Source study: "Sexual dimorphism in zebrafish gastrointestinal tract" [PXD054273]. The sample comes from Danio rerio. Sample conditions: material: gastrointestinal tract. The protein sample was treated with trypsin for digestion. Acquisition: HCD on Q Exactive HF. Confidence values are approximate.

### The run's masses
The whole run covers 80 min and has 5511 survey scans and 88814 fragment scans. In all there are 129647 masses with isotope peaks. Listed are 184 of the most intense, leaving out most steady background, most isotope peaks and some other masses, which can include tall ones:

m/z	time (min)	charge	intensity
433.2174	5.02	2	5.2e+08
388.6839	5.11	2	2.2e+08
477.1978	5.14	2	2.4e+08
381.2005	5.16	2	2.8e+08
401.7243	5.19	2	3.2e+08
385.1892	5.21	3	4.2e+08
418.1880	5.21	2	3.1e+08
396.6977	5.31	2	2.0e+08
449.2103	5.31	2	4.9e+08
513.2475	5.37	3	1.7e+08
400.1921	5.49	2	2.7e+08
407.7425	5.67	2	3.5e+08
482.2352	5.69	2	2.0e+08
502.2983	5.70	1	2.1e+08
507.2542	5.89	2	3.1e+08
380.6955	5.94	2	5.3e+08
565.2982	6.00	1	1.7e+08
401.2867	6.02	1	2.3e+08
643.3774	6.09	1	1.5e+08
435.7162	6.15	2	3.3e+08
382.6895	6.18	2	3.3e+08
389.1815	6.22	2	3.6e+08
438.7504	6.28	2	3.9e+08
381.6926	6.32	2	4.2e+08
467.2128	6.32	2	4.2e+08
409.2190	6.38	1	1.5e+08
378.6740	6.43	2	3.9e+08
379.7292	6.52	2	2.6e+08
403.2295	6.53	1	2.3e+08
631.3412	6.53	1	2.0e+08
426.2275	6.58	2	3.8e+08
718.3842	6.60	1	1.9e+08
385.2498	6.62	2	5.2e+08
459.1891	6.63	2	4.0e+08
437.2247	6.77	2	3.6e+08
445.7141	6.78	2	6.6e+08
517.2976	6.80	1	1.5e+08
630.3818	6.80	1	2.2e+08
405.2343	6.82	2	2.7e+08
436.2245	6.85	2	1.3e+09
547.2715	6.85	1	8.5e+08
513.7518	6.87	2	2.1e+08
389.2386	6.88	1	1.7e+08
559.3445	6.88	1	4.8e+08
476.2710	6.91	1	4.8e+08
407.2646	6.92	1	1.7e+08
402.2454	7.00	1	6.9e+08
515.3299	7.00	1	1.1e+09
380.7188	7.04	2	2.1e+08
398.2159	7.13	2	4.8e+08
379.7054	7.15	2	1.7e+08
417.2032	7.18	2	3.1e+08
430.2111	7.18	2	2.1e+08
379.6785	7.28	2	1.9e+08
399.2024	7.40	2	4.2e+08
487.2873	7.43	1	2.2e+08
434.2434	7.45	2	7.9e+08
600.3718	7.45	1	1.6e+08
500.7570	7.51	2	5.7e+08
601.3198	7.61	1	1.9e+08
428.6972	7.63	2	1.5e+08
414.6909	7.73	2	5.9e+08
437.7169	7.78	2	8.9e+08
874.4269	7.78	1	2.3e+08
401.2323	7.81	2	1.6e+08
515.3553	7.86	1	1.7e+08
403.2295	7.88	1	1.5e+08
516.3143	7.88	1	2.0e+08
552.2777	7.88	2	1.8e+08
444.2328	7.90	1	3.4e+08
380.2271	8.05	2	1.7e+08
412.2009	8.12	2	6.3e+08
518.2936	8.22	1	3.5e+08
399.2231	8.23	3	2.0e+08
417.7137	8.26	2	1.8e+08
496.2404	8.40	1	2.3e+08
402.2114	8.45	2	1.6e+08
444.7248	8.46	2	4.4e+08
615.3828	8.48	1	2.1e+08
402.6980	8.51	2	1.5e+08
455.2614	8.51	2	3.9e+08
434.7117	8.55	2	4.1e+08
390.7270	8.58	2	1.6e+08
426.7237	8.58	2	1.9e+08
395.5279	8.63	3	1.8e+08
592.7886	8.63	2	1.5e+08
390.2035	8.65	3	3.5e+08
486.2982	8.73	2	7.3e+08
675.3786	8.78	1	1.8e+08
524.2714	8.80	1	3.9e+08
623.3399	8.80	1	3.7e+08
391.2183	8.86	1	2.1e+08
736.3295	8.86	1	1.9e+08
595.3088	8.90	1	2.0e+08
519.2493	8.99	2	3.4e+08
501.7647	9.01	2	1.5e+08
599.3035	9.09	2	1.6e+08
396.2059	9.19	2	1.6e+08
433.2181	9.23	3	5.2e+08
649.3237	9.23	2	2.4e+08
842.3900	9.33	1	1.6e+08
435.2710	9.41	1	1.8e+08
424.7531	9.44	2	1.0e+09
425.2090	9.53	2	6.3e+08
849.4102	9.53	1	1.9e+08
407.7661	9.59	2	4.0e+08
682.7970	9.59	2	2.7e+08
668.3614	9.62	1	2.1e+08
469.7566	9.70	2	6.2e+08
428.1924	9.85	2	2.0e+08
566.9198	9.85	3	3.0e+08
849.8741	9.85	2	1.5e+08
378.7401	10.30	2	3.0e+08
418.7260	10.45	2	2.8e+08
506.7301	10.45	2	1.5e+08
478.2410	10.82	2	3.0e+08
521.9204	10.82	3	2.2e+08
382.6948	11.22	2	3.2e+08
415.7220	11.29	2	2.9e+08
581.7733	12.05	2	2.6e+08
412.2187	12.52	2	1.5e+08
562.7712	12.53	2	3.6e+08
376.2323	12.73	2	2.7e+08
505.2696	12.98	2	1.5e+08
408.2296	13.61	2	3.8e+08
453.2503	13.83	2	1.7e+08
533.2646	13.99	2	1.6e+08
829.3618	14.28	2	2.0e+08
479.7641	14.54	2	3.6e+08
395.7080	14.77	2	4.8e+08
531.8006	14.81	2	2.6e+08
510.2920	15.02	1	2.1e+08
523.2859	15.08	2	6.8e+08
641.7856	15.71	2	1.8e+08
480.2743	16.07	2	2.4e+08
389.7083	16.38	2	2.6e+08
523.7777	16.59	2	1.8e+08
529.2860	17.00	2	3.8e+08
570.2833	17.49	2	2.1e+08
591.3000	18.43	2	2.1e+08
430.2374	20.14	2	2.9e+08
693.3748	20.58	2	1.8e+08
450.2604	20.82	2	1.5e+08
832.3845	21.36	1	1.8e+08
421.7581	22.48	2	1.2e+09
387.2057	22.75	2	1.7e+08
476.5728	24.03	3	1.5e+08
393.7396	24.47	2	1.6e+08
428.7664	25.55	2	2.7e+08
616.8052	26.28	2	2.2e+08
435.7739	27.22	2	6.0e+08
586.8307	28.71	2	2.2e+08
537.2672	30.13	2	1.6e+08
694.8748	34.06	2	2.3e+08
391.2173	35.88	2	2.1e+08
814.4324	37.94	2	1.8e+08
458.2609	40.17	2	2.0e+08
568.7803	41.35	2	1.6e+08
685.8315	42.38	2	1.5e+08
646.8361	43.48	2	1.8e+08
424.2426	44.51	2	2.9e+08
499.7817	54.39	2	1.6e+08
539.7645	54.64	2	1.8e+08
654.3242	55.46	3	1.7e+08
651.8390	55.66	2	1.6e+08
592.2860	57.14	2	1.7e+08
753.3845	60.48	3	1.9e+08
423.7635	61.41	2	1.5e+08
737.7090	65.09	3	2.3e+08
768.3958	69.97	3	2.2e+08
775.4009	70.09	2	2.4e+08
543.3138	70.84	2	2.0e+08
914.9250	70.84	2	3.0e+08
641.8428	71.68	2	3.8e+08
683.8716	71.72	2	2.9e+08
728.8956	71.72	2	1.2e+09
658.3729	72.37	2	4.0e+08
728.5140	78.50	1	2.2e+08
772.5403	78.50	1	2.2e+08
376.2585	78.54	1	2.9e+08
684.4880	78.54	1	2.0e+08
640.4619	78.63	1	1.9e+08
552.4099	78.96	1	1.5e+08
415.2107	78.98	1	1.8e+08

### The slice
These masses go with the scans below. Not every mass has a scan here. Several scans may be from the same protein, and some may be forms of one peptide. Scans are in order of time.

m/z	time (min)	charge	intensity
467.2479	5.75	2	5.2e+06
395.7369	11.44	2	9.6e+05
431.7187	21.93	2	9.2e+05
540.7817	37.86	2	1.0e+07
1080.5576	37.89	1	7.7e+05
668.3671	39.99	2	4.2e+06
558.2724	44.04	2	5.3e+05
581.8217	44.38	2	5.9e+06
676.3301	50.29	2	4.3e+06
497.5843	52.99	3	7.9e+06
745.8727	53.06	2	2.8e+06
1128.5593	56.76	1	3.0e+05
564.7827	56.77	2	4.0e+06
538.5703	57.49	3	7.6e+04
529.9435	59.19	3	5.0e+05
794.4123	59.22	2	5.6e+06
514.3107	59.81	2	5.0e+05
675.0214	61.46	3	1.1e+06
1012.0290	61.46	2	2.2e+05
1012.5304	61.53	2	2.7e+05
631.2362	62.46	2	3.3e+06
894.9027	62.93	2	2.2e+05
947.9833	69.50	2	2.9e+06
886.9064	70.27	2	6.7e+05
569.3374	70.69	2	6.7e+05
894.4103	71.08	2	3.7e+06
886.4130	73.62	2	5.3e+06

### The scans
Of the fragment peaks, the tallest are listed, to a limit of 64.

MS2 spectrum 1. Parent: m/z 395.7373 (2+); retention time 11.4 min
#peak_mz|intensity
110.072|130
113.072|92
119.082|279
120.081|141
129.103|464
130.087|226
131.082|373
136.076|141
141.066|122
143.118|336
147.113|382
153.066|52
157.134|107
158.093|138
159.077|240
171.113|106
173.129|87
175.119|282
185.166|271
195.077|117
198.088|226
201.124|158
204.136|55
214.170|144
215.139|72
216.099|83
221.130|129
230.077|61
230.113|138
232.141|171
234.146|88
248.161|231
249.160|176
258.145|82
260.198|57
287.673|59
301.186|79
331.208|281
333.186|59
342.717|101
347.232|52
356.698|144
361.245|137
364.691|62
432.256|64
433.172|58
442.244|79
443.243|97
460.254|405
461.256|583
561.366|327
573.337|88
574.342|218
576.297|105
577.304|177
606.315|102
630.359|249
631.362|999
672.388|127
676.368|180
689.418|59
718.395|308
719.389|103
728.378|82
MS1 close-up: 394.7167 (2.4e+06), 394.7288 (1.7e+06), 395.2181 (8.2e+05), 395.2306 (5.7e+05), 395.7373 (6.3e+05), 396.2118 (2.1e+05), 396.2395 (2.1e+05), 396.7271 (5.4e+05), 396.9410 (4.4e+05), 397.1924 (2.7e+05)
Matches:
  TQSILTK (leaning)
Peak annotations: y1-H2O (129.103) | y1-NH3 (130.087) | y1 (147.113) | b2 (230.113) | y2 (248.161) | y3 (361.245) | y5 (561.366) | y6-NH3 (672.388) | y6 (689.418)

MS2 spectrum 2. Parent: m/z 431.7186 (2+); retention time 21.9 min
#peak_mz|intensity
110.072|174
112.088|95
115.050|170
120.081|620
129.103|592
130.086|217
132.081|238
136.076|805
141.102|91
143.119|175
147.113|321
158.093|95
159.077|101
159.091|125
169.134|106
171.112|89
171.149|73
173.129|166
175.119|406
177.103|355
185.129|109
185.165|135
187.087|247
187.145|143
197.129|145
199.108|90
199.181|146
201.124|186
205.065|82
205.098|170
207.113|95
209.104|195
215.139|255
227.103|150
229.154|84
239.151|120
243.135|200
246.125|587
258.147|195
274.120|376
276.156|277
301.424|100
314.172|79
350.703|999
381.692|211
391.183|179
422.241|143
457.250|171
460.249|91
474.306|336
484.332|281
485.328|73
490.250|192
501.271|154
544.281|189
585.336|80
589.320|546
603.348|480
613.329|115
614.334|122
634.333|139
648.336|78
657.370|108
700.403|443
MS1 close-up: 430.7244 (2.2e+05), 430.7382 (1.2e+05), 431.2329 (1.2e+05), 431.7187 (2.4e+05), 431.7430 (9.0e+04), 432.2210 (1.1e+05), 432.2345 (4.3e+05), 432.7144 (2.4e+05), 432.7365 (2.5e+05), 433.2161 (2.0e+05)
Matches:
  SWVVDEK (confident)
Peak annotations: y1-H2O (129.103) | y1-NH3 (130.086) | y1 (147.113) | imm(W) (159.091) | a2 (246.125) | y2-H2O (258.147) | b2 (274.120) | y2 (276.156) | int VVD (314.172) | y3 (391.183) | y4 (490.250) | y5 (589.320)

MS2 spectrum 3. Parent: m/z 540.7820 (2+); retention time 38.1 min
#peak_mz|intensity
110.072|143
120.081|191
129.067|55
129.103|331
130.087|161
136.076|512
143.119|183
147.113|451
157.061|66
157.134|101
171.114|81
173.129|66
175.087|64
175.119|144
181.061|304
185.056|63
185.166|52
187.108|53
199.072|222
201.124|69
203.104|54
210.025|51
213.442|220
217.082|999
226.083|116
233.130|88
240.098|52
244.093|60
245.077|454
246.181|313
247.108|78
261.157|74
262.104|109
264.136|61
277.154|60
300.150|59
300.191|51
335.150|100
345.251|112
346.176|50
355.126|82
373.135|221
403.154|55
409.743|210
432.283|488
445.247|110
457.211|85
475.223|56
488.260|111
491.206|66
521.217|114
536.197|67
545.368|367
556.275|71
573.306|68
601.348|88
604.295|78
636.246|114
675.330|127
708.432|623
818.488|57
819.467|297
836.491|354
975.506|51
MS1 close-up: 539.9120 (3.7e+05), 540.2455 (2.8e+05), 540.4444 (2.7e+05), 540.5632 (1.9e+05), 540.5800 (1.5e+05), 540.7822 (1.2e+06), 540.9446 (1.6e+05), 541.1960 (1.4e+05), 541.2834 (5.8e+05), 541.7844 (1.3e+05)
Matches:
  DEQYLSVVK (confident)
Peak annotations: y1-H2O (129.103) | y1-NH3 (130.087) | imm(Y) (136.076) | y1 (147.113) | int LS-CO (173.129) | int SV (187.108) | int LS (201.124) | a2 (217.082) | b2 (245.077) | y2 (246.181) | int YL (277.154) | int LSV (300.191) | y3 (345.251) | b3-H2O (355.126) | b3 (373.135) | y7-H2O++ (409.743) | y4 (432.283) | b4 (536.197) | y5 (545.368) | y6 (708.432) | y7-NH3 (819.467) | y7 (836.491)

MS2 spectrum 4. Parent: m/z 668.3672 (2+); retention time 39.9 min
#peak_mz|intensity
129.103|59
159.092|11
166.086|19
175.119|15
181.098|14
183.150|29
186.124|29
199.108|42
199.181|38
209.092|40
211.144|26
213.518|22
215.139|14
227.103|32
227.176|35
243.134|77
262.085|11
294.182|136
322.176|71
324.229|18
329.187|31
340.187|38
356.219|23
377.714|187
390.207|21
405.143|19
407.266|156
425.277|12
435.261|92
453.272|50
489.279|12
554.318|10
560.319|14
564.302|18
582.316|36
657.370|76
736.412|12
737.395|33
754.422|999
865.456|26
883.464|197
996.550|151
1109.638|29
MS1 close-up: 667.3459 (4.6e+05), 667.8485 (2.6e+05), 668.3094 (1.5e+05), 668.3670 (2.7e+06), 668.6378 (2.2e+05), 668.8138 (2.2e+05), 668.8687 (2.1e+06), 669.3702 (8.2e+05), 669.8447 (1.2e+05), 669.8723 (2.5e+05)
Matches:
  EPILEPPAVQSR (confident)
Peak annotations: y1 (175.119) | int PI-CO (183.150) | a2 (199.108) | int IL-CO (199.181) | b2-H2O (209.092) | int PI (211.144) | int LE-CO (215.139) | b2 (227.103) | int IL (227.176) | int LE (243.134) | b3-H2O (322.176) | int PIL (324.229) | y6++ (329.187) | b3 (340.187) | int ILE (356.219) | y7++ (377.714) | y3 (390.207) | a4 (425.277) | b4-H2O (435.261) | b4 (453.272) | y4 (489.279) | a5 (554.318) | y5 (560.319) | b5-H2O (564.302) | b5 (582.316) | y6 (657.370) | y7-H2O (736.412) | y7-NH3 (737.395) | y7 (754.422) | y8-H2O (865.456) | y8 (883.464) | y9 (996.550) | y10 (1109.638)

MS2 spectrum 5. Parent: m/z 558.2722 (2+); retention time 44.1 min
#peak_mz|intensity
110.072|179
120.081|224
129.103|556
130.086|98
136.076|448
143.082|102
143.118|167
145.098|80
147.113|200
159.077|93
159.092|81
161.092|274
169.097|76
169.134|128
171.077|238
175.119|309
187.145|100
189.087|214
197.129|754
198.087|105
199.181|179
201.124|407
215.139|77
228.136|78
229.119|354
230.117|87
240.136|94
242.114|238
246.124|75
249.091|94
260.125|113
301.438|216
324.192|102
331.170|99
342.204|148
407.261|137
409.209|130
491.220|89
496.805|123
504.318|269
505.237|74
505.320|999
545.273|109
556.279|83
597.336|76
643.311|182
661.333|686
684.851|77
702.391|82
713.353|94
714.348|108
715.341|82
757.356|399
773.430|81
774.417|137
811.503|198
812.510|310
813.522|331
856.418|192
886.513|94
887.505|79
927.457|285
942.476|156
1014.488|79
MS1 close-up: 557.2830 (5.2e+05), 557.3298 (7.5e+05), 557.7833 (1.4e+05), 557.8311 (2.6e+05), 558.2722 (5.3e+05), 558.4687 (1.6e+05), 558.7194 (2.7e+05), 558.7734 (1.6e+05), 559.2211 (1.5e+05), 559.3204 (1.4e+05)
Matches:
  TSAVNSFFDK (confident)
Peak annotations: imm(F) (120.081) | y1-H2O (129.103) | y1-NH3 (130.086) | y1 (147.113) | a2 (161.092) | b2-H2O (171.077) | b2 (189.087) | b3-H2O (242.114) | b3 (260.125) | y3 (409.209) | y4 (556.279) | y5 (643.311) | y6 (757.356) | y7 (856.418) | y8 (927.457) | y9 (1014.488)

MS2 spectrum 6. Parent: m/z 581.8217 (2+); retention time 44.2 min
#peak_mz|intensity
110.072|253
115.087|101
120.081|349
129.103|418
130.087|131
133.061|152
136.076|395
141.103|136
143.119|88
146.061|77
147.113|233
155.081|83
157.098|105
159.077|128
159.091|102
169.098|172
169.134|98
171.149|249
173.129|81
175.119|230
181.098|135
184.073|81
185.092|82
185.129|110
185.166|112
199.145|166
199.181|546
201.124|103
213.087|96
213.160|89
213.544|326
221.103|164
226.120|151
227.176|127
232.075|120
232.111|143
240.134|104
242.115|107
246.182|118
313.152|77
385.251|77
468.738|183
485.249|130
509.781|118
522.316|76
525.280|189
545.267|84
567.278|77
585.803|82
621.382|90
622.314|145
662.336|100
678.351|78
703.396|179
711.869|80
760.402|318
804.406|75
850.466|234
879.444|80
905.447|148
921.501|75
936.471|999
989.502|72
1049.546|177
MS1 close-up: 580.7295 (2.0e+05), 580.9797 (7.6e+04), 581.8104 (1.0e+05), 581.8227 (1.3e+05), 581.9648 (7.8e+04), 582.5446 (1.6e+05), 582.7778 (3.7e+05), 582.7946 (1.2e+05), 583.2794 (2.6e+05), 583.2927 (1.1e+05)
Matches:
  ILGGSIHYFR (fairly confident)
  ILGGSLHYFR (doubtful)
Mass alone cannot separate the I and L versions.
Peak annotations, taking the likeliest candidate: imm(H) (110.072) | imm(F) (120.081) | imm(Y) (136.076) | y1 (175.119) | a2 (199.181) | b2 (227.176) | y8++ (468.738) | y3 (485.249) | y9++ (525.280) | y4 (622.314) | y6-H2O (804.406) | y7 (879.444) | y8 (936.471) | y9 (1049.546)

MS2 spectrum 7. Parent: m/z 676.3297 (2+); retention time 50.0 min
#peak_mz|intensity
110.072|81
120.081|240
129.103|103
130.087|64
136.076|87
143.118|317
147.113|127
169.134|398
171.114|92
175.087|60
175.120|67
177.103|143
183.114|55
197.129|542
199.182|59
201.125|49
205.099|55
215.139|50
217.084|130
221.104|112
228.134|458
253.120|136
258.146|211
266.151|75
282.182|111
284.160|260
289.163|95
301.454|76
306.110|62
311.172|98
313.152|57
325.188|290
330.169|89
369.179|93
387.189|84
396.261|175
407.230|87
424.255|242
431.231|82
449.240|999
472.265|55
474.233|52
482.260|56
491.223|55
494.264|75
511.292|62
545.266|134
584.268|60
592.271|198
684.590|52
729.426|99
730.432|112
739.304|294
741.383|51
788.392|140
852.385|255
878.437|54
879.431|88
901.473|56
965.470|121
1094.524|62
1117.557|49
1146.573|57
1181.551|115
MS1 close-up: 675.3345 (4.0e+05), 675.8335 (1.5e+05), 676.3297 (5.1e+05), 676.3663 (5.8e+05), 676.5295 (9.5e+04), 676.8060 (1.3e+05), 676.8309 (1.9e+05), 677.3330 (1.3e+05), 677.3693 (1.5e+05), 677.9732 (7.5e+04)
Matches:
  GISELLM[+15.9949]TSDNR (confident)
Peak annotations: a2 (143.118) | b2 (171.114) | y1 (175.120) | b3 (258.146) | y2 (289.163) | int ISE (330.169) | b4-H2O (369.179) | b4 (387.189) | y8-H2O++ (474.233) | b5-H2O (482.260) | y4 (491.223) | y5 (592.271) | y6 (739.304) | y7-CH4SO (788.392) | y7 (852.385) | y8-CH4SO (901.473) | y8 (965.470) | y9 (1094.524) | y10-CH4SO (1117.557) | y10 (1181.551)

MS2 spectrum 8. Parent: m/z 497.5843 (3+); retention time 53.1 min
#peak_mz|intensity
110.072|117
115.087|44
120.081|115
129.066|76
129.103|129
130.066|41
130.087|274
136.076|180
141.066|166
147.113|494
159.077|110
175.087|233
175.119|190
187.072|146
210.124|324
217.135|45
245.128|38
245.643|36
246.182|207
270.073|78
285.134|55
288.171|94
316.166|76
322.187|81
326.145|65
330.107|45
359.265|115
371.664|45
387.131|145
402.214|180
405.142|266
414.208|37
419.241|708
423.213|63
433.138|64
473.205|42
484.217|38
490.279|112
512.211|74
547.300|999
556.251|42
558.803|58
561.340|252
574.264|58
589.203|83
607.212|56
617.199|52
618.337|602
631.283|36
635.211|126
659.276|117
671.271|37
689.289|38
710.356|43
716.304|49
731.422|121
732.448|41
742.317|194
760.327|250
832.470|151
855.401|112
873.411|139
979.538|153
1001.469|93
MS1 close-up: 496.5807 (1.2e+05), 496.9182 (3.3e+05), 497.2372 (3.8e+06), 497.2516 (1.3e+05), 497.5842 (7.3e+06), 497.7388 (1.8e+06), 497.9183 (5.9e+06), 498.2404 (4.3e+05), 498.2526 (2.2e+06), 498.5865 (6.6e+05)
Matches:
  ADSTHFTLAGAPFR (confident)
Peak annotations: imm(H) (110.072) | imm(F) (120.081) | int AG (129.066) | a2 (159.077) | y1 (175.119) | b2 (187.072) | y3++ (210.124) | int PF-CO (217.135) | int PF (245.128) | y4++ (245.643) | int HF (285.134) | int APF (316.166) | y2 (322.187) | int STH (326.145) | b7-H2O++ (371.664) | y3-NH3 (402.214) | y3 (419.241) | a5 (484.217) | y4 (490.279) | b5 (512.211) | y5 (547.300) | y10++ (558.803) | y6 (618.337) | a6 (631.283) | b6 (659.276) | y13++ (710.356) | y7 (731.422) | b7-H2O (742.317) | b7 (760.327) | y8 (832.470) | b8-H2O (855.401) | b8 (873.411) | y9 (979.538) | b10 (1001.469)

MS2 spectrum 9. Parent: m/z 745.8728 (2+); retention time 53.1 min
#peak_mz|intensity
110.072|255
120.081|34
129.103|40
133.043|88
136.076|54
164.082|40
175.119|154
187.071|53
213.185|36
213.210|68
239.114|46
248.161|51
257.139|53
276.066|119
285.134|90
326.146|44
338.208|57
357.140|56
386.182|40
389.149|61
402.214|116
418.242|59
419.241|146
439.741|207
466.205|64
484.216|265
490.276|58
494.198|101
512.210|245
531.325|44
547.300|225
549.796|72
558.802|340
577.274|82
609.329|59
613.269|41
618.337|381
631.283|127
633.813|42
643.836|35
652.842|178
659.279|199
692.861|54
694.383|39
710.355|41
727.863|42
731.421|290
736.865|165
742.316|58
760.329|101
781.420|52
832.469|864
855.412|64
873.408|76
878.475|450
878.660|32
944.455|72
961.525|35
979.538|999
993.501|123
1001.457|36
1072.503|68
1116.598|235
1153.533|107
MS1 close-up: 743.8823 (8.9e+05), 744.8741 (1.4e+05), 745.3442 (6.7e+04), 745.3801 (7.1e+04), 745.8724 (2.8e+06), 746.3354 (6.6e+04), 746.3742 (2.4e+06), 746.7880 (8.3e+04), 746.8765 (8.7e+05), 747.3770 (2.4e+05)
Same neutral mass as scan 8, at another charge and at about the same time. Shared peaks include scan 8's y4, y5, y6, y7, y8, y9, y10++ and y13++.
Matches:
  ADSTHFTLAGAPFR (confident)
Peak annotations: imm(H) (110.072) | imm(F) (120.081) | y1 (175.119) | b2 (187.071) | int TH (239.114) | int HF-CO (257.139) | int HF (285.134) | int STH (326.146) | b4-H2O (357.140) | int THF (386.182) | y3-NH3 (402.214) | y3 (419.241) | a5 (484.216) | y4 (490.276) | b5-H2O (494.198) | b5 (512.210) | y5 (547.300) | y10-H2O++ (549.796) | y10++ (558.802) | y11++ (609.329) | y6 (618.337) | a6 (631.283) | y12-H2O++ (643.836) | y12++ (652.842) | b6 (659.279) | y13++ (710.355) | y7 (731.421) | precursor-H2O++ (736.865) | b7-H2O (742.316) | b7 (760.329) | y8 (832.469) | b8 (873.408) | b9 (944.455) | y9-H2O (961.525) | y9 (979.538) | b11 (1072.503) | y10 (1116.598)

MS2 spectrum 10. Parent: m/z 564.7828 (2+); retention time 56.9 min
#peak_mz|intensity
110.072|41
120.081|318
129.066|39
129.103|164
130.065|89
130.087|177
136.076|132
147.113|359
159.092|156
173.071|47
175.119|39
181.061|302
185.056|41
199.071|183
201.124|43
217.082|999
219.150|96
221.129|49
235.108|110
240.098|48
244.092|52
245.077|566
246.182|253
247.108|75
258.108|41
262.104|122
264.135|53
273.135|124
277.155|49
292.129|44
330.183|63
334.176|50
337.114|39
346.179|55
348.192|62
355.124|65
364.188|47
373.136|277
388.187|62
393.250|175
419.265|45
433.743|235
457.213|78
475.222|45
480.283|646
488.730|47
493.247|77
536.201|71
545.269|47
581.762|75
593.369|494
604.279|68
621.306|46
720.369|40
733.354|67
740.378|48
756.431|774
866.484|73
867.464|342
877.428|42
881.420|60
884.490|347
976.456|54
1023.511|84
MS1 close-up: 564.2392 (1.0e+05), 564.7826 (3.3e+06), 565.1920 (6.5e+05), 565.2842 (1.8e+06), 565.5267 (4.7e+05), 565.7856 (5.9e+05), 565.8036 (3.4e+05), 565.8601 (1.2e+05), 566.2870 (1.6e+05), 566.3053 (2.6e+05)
Matches:
  DEQYLSFVK (confident)
Peak annotations: imm(F) (120.081) | y1-H2O (129.103) | y1-NH3 (130.087) | imm(Y) (136.076) | y1 (147.113) | int LS (201.124) | a2 (217.082) | int SF (235.108) | int EQ-H2O (240.098) | b2 (245.077) | y2 (246.182) | int EQ (258.108) | int QY-CO (264.135) | int YL (277.155) | int QY (292.129) | int LSF-H2O (330.183) | int SFV (334.176) | int YLS-H2O (346.179) | int LSF (348.192) | b3-H2O (355.124) | int YLS (364.188) | b3 (373.136) | y3 (393.250) | y7-H2O++ (433.743) | y4 (480.283) | b4 (536.201) | y5 (593.369) | y6 (756.431) | y7-H2O (866.484) | y7-NH3 (867.464) | y7 (884.490)

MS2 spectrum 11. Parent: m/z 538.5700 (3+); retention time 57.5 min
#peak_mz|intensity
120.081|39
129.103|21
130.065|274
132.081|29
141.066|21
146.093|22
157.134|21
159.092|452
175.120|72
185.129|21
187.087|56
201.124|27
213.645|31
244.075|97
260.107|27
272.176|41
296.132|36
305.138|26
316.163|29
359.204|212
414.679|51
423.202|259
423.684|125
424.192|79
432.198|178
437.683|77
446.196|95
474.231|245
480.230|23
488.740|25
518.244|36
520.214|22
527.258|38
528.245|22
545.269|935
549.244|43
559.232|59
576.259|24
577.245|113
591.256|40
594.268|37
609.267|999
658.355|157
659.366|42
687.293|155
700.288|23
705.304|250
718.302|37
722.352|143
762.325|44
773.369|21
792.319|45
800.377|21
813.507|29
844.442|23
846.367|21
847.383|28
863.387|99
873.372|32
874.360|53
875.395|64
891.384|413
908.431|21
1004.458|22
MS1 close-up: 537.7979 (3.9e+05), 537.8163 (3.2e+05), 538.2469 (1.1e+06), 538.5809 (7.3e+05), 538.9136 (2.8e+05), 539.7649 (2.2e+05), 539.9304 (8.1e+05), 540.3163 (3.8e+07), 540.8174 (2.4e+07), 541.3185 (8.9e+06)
Matches:
  EFEGRFEDDESPR at M+1 (doubtful)
Peak annotations: imm(F) (120.081) | y1 (175.120) | y2 (272.176) | y3 (359.204) | y11+++ (446.196) | y6-H2O (700.288) | y6 (718.302)

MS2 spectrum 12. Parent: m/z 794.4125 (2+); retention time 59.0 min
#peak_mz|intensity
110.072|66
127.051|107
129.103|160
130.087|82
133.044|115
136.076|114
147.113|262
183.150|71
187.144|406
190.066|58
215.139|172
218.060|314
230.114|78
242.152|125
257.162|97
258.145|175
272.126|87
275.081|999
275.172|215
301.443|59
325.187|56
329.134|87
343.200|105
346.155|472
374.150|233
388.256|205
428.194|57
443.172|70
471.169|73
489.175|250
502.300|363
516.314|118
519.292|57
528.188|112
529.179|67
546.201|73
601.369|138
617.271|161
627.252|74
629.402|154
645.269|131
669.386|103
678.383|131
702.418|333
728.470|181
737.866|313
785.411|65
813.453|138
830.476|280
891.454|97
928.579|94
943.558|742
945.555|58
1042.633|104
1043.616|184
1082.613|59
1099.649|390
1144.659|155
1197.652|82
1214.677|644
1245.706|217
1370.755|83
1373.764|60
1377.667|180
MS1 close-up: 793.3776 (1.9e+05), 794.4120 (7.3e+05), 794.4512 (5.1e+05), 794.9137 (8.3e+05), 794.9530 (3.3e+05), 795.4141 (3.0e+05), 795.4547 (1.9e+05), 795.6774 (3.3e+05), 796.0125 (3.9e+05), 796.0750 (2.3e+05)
Matches:
  C[+57.0215]GGVDGVLQTVNLQK (confident)
Peak annotations: y1-H2O (129.103) | y1-NH3 (130.087) | a1 (133.044) | y1 (147.113) | a2 (190.066) | b2 (218.060) | int QT (230.114) | int LQ (242.152) | y2-H2O (257.162) | y2-NH3 (258.145) | int GVD (272.126) | b3 (275.081) | y2 (275.172) | a4 (346.155) | b4 (374.150) | y3 (388.256) | b5-H2O (471.169) | b5 (489.175) | y4 (502.300) | b6-H2O (528.188) | b6 (546.201) | y5 (601.369) | a7 (617.271) | b7-H2O (627.252) | b7 (645.269) | y6 (702.418) | precursor-H2O++ (785.411) | y7-NH3 (813.453) | y7 (830.476) | y8 (943.558) | y9 (1042.633) | y10-NH3 (1082.613) | y10 (1099.649) | y11-NH3 (1197.652) | y11 (1214.677) | y13 (1370.755)
Probably co-isolated: TLQTTDSIVLQIQK (2+, m/z 794.45): b2 (215.139) | b3 (343.200) | y4 (516.314) | y5 (629.402) | y6 (728.470) | y8 (928.579) | y9 (1043.616) | y10 (1144.659) | y11 (1245.706) | y12 (1373.764)

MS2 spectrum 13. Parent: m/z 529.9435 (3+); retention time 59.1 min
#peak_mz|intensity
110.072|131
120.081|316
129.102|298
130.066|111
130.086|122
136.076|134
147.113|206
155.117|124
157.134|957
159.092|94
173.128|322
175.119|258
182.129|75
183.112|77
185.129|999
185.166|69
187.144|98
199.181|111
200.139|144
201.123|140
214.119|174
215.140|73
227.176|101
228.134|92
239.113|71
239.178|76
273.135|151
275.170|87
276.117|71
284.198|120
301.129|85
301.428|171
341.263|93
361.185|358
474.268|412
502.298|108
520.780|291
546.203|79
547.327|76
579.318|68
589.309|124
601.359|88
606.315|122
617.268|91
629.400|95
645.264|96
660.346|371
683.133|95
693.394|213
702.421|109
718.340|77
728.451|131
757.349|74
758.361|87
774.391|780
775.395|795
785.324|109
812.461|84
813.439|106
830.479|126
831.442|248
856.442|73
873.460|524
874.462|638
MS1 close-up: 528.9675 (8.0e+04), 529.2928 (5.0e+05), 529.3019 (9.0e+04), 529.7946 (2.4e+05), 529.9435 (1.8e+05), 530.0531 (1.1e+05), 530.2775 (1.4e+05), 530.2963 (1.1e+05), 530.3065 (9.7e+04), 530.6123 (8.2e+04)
The same neutral mass as scan 12, in a different charge state and at about the same time. Shared peaks include that scan's b6, b7, y1, y2, y4, y5, y6 and y7.
Matches:
  C[+57.0215]GGVDGVLQTVNLQK (fairly confident)
Peak annotations: y1-H2O (129.102) | y1-NH3 (130.086) | y1 (147.113) | y2 (275.170) | y4 (502.298) | b6 (546.203) | y5 (601.359) | a7 (617.268) | b7 (645.264) | y6 (702.421) | b8 (758.361) | y7-H2O (812.461) | y7-NH3 (813.439) | y7 (830.479)
Probably co-isolated: ALVNWIGER (2+, m/z 529.29): y1 (175.119) | b2 (185.129) | b3 (284.198) | y3 (361.185) | y4 (474.268) | y5 (660.346) | y6 (774.391) | y7 (873.460)

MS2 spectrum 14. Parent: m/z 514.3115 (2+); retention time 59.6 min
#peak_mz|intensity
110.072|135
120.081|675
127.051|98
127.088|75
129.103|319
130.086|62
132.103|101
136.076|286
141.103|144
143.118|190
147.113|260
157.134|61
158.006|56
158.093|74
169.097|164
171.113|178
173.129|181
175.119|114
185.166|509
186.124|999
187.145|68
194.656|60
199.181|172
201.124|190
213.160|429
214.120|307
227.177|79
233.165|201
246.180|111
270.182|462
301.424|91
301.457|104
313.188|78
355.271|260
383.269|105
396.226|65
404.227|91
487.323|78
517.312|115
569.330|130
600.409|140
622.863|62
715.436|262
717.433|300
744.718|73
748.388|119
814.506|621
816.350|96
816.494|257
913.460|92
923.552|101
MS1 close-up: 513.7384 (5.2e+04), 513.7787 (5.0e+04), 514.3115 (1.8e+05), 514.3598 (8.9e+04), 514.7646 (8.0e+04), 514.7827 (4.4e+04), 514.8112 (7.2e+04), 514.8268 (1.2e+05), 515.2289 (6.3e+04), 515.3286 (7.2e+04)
Matches:
  NVVDIAGLVK (confident)
Peak annotations: y1-H2O (129.103) | y1-NH3 (130.086) | y1 (147.113) | a2 (186.124) | b2 (214.120) | y2 (246.180) | int GLV (270.182) | b3 (313.188) | y5 (487.323) | y6 (600.409) | y7 (715.436) | y8 (814.506)

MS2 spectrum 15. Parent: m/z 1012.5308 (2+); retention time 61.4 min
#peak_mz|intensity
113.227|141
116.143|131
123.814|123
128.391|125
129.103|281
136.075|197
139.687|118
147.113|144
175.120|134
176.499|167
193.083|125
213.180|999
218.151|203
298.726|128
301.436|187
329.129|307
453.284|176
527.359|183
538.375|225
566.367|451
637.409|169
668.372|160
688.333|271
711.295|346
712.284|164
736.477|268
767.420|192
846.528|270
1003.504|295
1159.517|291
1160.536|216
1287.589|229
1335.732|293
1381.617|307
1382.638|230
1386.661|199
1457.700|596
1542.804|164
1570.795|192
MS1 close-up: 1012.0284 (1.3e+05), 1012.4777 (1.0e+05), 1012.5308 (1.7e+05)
Matches:
  KGGPIIAVQVENEYGSYAK at M+1 (fairly confident)
Peak annotations: y1-H2O (129.103) | imm(Y) (136.075) | y1 (147.113) | y2 (218.151) | b5 (453.284) | a6 (538.375) | b6 (566.367) | b7 (637.409) | b13++ (668.372) | y6 (688.333) | b8 (736.477) | b9-H2O (846.528) | y11 (1287.589) | b13 (1335.732) | y12 (1386.661) | y13 (1457.700) | y14 (1570.795)

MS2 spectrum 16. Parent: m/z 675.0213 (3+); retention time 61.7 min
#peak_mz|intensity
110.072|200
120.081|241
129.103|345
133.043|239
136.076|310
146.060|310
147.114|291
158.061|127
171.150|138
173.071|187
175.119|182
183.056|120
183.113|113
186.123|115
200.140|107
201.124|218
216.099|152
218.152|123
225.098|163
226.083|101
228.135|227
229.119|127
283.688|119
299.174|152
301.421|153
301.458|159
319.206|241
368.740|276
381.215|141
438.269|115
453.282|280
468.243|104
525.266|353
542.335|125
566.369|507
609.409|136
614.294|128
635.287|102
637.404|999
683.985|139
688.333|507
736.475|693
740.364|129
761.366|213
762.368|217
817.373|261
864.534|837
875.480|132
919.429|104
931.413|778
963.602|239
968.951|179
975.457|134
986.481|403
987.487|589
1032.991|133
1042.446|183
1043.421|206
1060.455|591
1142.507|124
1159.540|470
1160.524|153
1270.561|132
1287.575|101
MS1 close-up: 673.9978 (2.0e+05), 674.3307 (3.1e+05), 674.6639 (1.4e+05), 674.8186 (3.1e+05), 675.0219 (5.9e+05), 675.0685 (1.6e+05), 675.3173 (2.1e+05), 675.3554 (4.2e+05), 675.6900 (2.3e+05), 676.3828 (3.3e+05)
Matches:
  KGGPIIAVQVENEYGSYAK (confident)
Peak annotations: y1-H2O (129.103) | imm(Y) (136.076) | y1 (147.114) | b2 (186.123) | y2-H2O (200.140) | y2-NH3 (201.124) | y2 (218.152) | int VQ (228.135) | int VE (229.119) | b6++ (283.688) | int AVQ (299.174) | b7++ (319.206) | b8++ (368.740) | y3 (381.215) | b5 (453.282) | y4 (468.243) | y5 (525.266) | b6 (566.369) | a7 (609.409) | y11-H2O++ (635.287) | b7 (637.404) | y6 (688.333) | b8 (736.475) | y7 (817.373) | b9 (864.534) | y8 (931.413) | b10 (963.602) | y9-H2O (1042.446) | y9-NH3 (1043.421) | y9 (1060.455) | y10-NH3 (1142.507) | y10 (1159.540) | y11-NH3 (1270.561) | y11 (1287.575)

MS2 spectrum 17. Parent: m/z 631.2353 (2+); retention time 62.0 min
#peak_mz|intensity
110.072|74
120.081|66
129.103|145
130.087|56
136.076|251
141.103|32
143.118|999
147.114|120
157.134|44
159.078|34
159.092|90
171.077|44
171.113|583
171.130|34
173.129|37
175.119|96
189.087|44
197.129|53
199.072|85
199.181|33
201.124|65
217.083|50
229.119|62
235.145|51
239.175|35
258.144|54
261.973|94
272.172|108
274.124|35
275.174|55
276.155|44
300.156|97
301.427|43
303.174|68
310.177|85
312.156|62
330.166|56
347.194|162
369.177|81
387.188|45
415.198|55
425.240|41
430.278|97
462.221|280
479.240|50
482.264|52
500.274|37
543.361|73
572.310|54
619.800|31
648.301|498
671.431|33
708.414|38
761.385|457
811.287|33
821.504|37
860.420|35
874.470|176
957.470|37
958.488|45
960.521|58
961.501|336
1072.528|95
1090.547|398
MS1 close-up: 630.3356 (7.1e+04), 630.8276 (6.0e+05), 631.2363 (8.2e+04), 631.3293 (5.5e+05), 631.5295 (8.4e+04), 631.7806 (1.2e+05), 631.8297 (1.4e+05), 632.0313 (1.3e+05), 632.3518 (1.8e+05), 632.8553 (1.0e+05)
Matches: unidentified
Part of the spectrum fits: AVESLLWDAEK (2+, m/z 630.83): y1 (147.114) | b2 (171.113) | y2 (276.155) | b3 (300.156) | y3 (347.194) | b4 (387.188) | y4 (462.221) | b5 (500.274) | y5 (648.301) | y6 (761.385) | y7 (874.470) | y8 (961.501) | y9 (1090.547)

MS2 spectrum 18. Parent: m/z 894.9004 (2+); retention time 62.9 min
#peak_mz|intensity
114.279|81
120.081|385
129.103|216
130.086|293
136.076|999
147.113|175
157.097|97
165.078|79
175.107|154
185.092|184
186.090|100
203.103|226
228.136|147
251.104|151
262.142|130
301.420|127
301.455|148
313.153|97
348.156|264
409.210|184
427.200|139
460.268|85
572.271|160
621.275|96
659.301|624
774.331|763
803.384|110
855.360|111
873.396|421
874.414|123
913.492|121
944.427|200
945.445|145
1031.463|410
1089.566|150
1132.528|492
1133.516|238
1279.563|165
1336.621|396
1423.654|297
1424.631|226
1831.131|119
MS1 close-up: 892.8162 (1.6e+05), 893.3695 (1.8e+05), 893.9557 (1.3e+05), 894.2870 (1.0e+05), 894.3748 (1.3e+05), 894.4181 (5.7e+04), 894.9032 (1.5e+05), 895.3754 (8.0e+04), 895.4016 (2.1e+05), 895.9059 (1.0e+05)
Matches:
  TTYSGFTSAVN[+0.9840]SYFDK (confident)
Peak annotations: imm(F) (120.081) | y1-H2O (129.103) | y1-NH3 (130.086) | imm(Y) (136.076) | y1 (147.113) | a2 (175.107) | b2-H2O (185.092) | b2 (203.103) | int YS (251.104) | y2 (262.142) | b3-H2O (348.156) | y3 (409.210) | y4 (572.271) | y5 (659.301) | y6 (774.331) | y7 (873.396) | y8 (944.427) | y9 (1031.463) | y10 (1132.528) | y11 (1279.563) | y12 (1336.621) | y13 (1423.654)

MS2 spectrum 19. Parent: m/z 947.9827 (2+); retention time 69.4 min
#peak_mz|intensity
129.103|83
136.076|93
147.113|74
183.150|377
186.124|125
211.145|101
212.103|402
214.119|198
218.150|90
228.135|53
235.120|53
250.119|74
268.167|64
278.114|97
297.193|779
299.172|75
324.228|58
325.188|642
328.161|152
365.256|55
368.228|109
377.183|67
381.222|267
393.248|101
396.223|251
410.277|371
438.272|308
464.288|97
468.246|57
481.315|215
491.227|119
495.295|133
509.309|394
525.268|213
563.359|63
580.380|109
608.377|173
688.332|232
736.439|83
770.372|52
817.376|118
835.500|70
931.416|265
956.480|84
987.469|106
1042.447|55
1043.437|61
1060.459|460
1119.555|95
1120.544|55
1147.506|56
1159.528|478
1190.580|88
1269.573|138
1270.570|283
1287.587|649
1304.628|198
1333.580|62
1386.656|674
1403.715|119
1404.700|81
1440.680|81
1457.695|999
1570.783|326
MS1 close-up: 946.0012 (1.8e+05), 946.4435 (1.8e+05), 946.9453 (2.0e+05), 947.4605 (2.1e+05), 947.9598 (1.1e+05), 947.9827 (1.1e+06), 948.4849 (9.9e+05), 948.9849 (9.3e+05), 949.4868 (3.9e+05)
Compared with scan 16, this peptide measures about 128.09 Da lighter. Recurring here: scan 16's y4, y5, y6, y7, y8, y9, y10 and y11. Shifted by that mass: scan 16's b5 to 325.188 (b4 here), b6 to 438.272 (b5 here), b7 to 509.309 (b6 here), b8 to 608.377 (b7 here), b9 to 736.439 (b8 here).
Matches:
  GGPIIAVQVENEYGSYAK (confident)
Peak annotations: y1-H2O (129.103) | imm(Y) (136.076) | y1 (147.113) | int PI-CO (183.150) | int PI (211.145) | b3 (212.103) | y2 (218.150) | int VQ (228.135) | int GPI (268.167) | a4 (297.193) | int AVQ (299.172) | int PII (324.228) | b4 (325.188) | a5 (410.277) | b5 (438.272) | y4 (468.246) | a6 (481.315) | b6 (509.309) | y5 (525.268) | a7 (580.380) | b7 (608.377) | y6 (688.332) | b8 (736.439) | y7 (817.376) | b9 (835.500) | y8 (931.416) | y9-H2O (1042.447) | y9-NH3 (1043.437) | y9 (1060.459) | y10 (1159.528) | y11-H2O (1269.573) | y11-NH3 (1270.570) | y11 (1287.587) | y12 (1386.656) | y13-NH3 (1440.680) | y13 (1457.695) | y14 (1570.783)
Probably co-isolated: NVNYVNAYAEFVEPHK (2+, m/z 947.46): b2 (214.119) | b3 (328.161) | y3 (381.222) | b4 (491.227) | y8 (956.480) | y9 (1119.555) | y10 (1190.580) | y11 (1304.628)

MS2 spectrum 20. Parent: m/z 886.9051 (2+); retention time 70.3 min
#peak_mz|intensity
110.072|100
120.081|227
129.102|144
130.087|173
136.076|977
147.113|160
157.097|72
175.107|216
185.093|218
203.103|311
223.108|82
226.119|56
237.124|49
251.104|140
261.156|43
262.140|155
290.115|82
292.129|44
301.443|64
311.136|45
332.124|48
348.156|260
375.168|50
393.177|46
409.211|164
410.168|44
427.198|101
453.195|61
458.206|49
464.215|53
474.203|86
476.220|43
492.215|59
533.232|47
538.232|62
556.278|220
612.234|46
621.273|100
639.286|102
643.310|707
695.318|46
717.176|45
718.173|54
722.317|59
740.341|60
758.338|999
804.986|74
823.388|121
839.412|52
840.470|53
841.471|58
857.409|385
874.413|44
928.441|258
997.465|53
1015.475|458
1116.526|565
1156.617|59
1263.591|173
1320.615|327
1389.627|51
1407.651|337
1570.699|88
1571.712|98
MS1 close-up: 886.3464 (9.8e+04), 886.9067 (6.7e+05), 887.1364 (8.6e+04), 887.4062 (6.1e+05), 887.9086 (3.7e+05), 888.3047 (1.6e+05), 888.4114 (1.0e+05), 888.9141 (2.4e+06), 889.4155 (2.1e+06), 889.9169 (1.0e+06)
Compared with scan 5, the neutral mass is about 657.27 Da heavier. Shared peaks include scan 5's y1, y3, y4 and y5.
Matches:
  TTYSGFTSAVN[+0.9840]SFFDK (confident)
Peak annotations: imm(F) (120.081) | y1-H2O (129.102) | y1-NH3 (130.087) | imm(Y) (136.076) | y1 (147.113) | a2 (175.107) | b2-H2O (185.093) | b2 (203.103) | int YS-CO (223.108) | int YS (251.104) | y2 (262.140) | int SGF (292.129) | b3-H2O (348.156) | int SGFT (393.177) | y3 (409.211) | b4 (453.195) | b5-H2O (492.215) | y4 (556.278) | y5 (643.310) | y13-H2O++ (695.318) | b7 (758.338) | y7 (857.409) | y8 (928.441) | b10-H2O (997.465) | b10 (1015.475) | y10 (1116.526) | y11 (1263.591) | y12 (1320.615) | y13-H2O (1389.627) | y13 (1407.651) | y14 (1570.699) | y14 iso1 (1571.712)

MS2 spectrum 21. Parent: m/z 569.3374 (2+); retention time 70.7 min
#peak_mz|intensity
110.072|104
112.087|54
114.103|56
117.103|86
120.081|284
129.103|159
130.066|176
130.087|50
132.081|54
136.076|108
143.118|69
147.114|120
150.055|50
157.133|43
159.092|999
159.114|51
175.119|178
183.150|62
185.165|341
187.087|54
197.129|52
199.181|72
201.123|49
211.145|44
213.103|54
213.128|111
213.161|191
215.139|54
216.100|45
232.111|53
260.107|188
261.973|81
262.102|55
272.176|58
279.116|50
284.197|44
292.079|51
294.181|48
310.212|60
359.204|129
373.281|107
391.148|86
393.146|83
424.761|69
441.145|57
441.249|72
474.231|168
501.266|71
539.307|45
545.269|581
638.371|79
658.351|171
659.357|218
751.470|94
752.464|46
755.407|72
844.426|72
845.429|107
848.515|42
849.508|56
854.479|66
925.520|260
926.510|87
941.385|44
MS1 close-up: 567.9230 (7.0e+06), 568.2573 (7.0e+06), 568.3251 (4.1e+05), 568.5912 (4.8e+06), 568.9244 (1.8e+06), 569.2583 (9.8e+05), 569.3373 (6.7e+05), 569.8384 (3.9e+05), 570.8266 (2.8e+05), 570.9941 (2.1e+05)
Matches:
  LVAVNSIFFK (confident)
Peak annotations: imm(F) (120.081) | y1-H2O (129.103) | y1-NH3 (130.087) | y1 (147.114) | a2 (185.165) | b2 (213.161) | b3 (284.197) | y2 (294.181) | y3 (441.249) | y6 (755.407) | y7 (854.479) | y8 (925.520)

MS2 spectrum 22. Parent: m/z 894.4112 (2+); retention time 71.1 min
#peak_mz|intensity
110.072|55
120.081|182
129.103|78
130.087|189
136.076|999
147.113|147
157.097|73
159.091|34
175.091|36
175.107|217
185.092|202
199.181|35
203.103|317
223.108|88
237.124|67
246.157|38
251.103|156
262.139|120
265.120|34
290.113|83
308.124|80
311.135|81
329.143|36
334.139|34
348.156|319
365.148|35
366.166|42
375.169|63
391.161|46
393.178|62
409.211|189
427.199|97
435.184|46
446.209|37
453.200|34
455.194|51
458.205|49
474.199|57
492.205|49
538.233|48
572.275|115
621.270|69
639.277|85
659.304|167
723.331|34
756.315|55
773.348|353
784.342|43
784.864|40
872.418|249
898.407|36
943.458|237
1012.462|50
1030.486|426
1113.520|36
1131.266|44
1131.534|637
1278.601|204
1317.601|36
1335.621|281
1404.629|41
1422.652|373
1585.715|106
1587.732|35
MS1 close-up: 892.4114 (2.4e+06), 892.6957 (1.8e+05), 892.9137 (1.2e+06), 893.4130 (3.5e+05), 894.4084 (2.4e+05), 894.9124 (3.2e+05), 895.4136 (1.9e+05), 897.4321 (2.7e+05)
Relative to scan 18, this peptide measures about 0.98 Da lighter. Shared peaks include scan 18's b2, y1, y2, y3, y4 and y5. Moved by the same mass: scan 18's y6 to 773.348, y7 to 872.418, y8 to 943.458, y9 to 1030.486, y10 to 1131.534.
Matches:
  TTYSGFTSAVNSYFDK (confident)
Peak annotations: imm(F) (120.081) | y1-H2O (129.103) | y1-NH3 (130.087) | imm(Y) (136.076) | y1 (147.113) | a2 (175.107) | b2-H2O (185.092) | b2 (203.103) | int YS-CO (223.108) | int TY-CO (237.124) | int YS (251.103) | y2 (262.139) | int TY (265.120) | int YSG-H2O (290.113) | int YSG (308.124) | b3-H2O (348.156) | int NSY (365.148) | b3 (366.166) | int SGFT (393.178) | y3 (409.211) | b4-H2O (435.184) | b4 (453.200) | int YSGF (455.194) | b5-H2O (492.205) | y4 (572.275) | b6-H2O (639.277) | y5 (659.304) | y6-NH3 (756.315) | y6 (773.348) | y7 (872.418) | b9-H2O (898.407) | y8 (943.458) | y9-H2O (1012.462) | y9 (1030.486) | y10-H2O (1113.520) | y10 (1131.534) | y11 (1278.601) | y12-H2O (1317.601) | y12 (1335.621) | y13-H2O (1404.629) | y13 (1422.652) | y14 (1585.715)

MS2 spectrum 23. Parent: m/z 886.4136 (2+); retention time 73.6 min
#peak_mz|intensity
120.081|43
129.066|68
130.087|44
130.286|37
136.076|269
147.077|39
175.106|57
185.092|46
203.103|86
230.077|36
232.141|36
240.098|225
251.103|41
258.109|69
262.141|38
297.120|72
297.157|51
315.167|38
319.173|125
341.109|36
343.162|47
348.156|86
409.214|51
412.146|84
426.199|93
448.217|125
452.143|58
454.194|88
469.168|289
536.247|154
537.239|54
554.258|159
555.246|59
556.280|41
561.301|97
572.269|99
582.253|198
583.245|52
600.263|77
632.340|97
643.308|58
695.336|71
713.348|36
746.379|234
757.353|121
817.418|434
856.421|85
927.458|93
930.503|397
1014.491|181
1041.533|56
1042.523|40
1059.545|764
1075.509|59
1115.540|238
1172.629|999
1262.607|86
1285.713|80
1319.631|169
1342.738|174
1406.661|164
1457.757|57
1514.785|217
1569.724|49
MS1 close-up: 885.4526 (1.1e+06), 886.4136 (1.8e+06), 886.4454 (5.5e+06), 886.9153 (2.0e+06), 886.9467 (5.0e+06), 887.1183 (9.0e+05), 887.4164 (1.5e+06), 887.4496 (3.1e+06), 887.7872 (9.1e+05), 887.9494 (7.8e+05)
Compared with scan 20, this peptide measures about 0.98 Da lighter. The peaks in common include that scan's b2, y2, y4 and y5. Moved by the same mass: scan 20's y7 to 856.421, y8 to 927.458, y10 to 1115.540, y11 to 1262.607, y12 to 1319.631.
Matches:
  TTYSGFTSAVNSFFDK (confident)
Peak annotations: imm(F) (120.081) | y1-NH3 (130.087) | imm(Y) (136.076) | a2 (175.106) | b2-H2O (185.092) | b2 (203.103) | y2 (262.141) | b3-H2O (348.156) | y4 (556.280) | y5 (643.308) | y6 (757.353) | y7 (856.421) | y8 (927.458) | y9 (1014.491) | y10 (1115.540) | y11 (1262.607) | y12 (1319.631) | y13 (1406.661) | y14 (1569.724)
Probably co-isolated: EQGDGIIELANALESGR (2+, m/z 886.44): y2 (232.141) | b2 (258.109) | y3 (319.173) | y4 (448.217) | y5 (561.301) | b6 (600.263) | y6 (632.340) | b7 (713.348) | y7 (746.379) | y8 (817.418) | y9 (930.503) | y10 (1059.545) | y11 (1172.629) | y12 (1285.713) | y13 (1342.738) | y14 (1457.757) | y15 (1514.785)

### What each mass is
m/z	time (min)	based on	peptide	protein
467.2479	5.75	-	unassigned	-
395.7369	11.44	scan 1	TQSILTK (uncertain)	ola1, if the peptide is right
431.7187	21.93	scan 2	SWVVDEK	ola1
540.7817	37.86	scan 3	DEQYLSVVK	si:dkey-224e22.2
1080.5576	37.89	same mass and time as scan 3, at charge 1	DEQYLSVVK	si:dkey-224e22.2
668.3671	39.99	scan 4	EPILEPPAVQSR	si:dkey-224e22.2
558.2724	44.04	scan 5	TSAVNSFFDK	si:dkey-224e22.2
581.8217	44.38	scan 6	ILGGSIHYFR	si:dkey-224e22.2
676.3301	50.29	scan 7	GISELLM[+15.9949]TSDNR	si:dkey-224e22.2
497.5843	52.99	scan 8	ADSTHFTLAGAPFR	si:dkey-224e22.2
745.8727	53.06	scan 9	ADSTHFTLAGAPFR	si:dkey-224e22.2
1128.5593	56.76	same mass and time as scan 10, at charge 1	DEQYLSFVK	a variant or close relative of si:dkey-224e22.2
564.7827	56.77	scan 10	DEQYLSFVK	a variant or close relative of si:dkey-224e22.2
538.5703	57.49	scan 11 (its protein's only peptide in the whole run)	EFEGRFEDDESPR at M+1 (only a guess)	paics, if the peptide is right (rests on one peptide)
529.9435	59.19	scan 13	C[+57.0215]GGVDGVLQTVNLQK	si:dkey-224e22.2
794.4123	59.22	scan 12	C[+57.0215]GGVDGVLQTVNLQK	si:dkey-224e22.2
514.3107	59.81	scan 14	NVVDIAGLVK	ola1
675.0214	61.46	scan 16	KGGPIIAVQVENEYGSYAK	si:dkey-224e22.2
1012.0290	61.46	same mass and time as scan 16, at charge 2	KGGPIIAVQVENEYGSYAK	si:dkey-224e22.2
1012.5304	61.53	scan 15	KGGPIIAVQVENEYGSYAK at M+1	si:dkey-224e22.2
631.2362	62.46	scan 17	unassigned	-
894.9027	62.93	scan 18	TTYSGFTSAVN[+0.9840]SYFDK	a variant or close relative of si:dkey-224e22.2
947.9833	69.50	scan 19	GGPIIAVQVENEYGSYAK	si:dkey-224e22.2
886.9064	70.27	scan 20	TTYSGFTSAVN[+0.9840]SFFDK	si:dkey-224e22.2
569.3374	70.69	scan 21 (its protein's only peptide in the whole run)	LVAVNSIFFK	serpine2 (rests on one peptide)
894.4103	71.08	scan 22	TTYSGFTSAVNSYFDK	a variant or close relative of si:dkey-224e22.2
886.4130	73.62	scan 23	TTYSGFTSAVNSFFDK	si:dkey-224e22.2

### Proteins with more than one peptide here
- Scans 2 and 14: 2 peptides of Obg-like ATPase 1 (ola1, Q7ZU42). These scans cover residues 89-98 and 191-197 of its 396 residues. Scan 1 may belong here too.
- Scans 3, 4, 5, 6, 7, 8, 9, 10, 12, 13, 15, 16, 18, 19, 20, 22 and 23: 12 peptides of Beta-galactosidase (si:dkey-224e22.2, A2BIK1) or of its close relatives.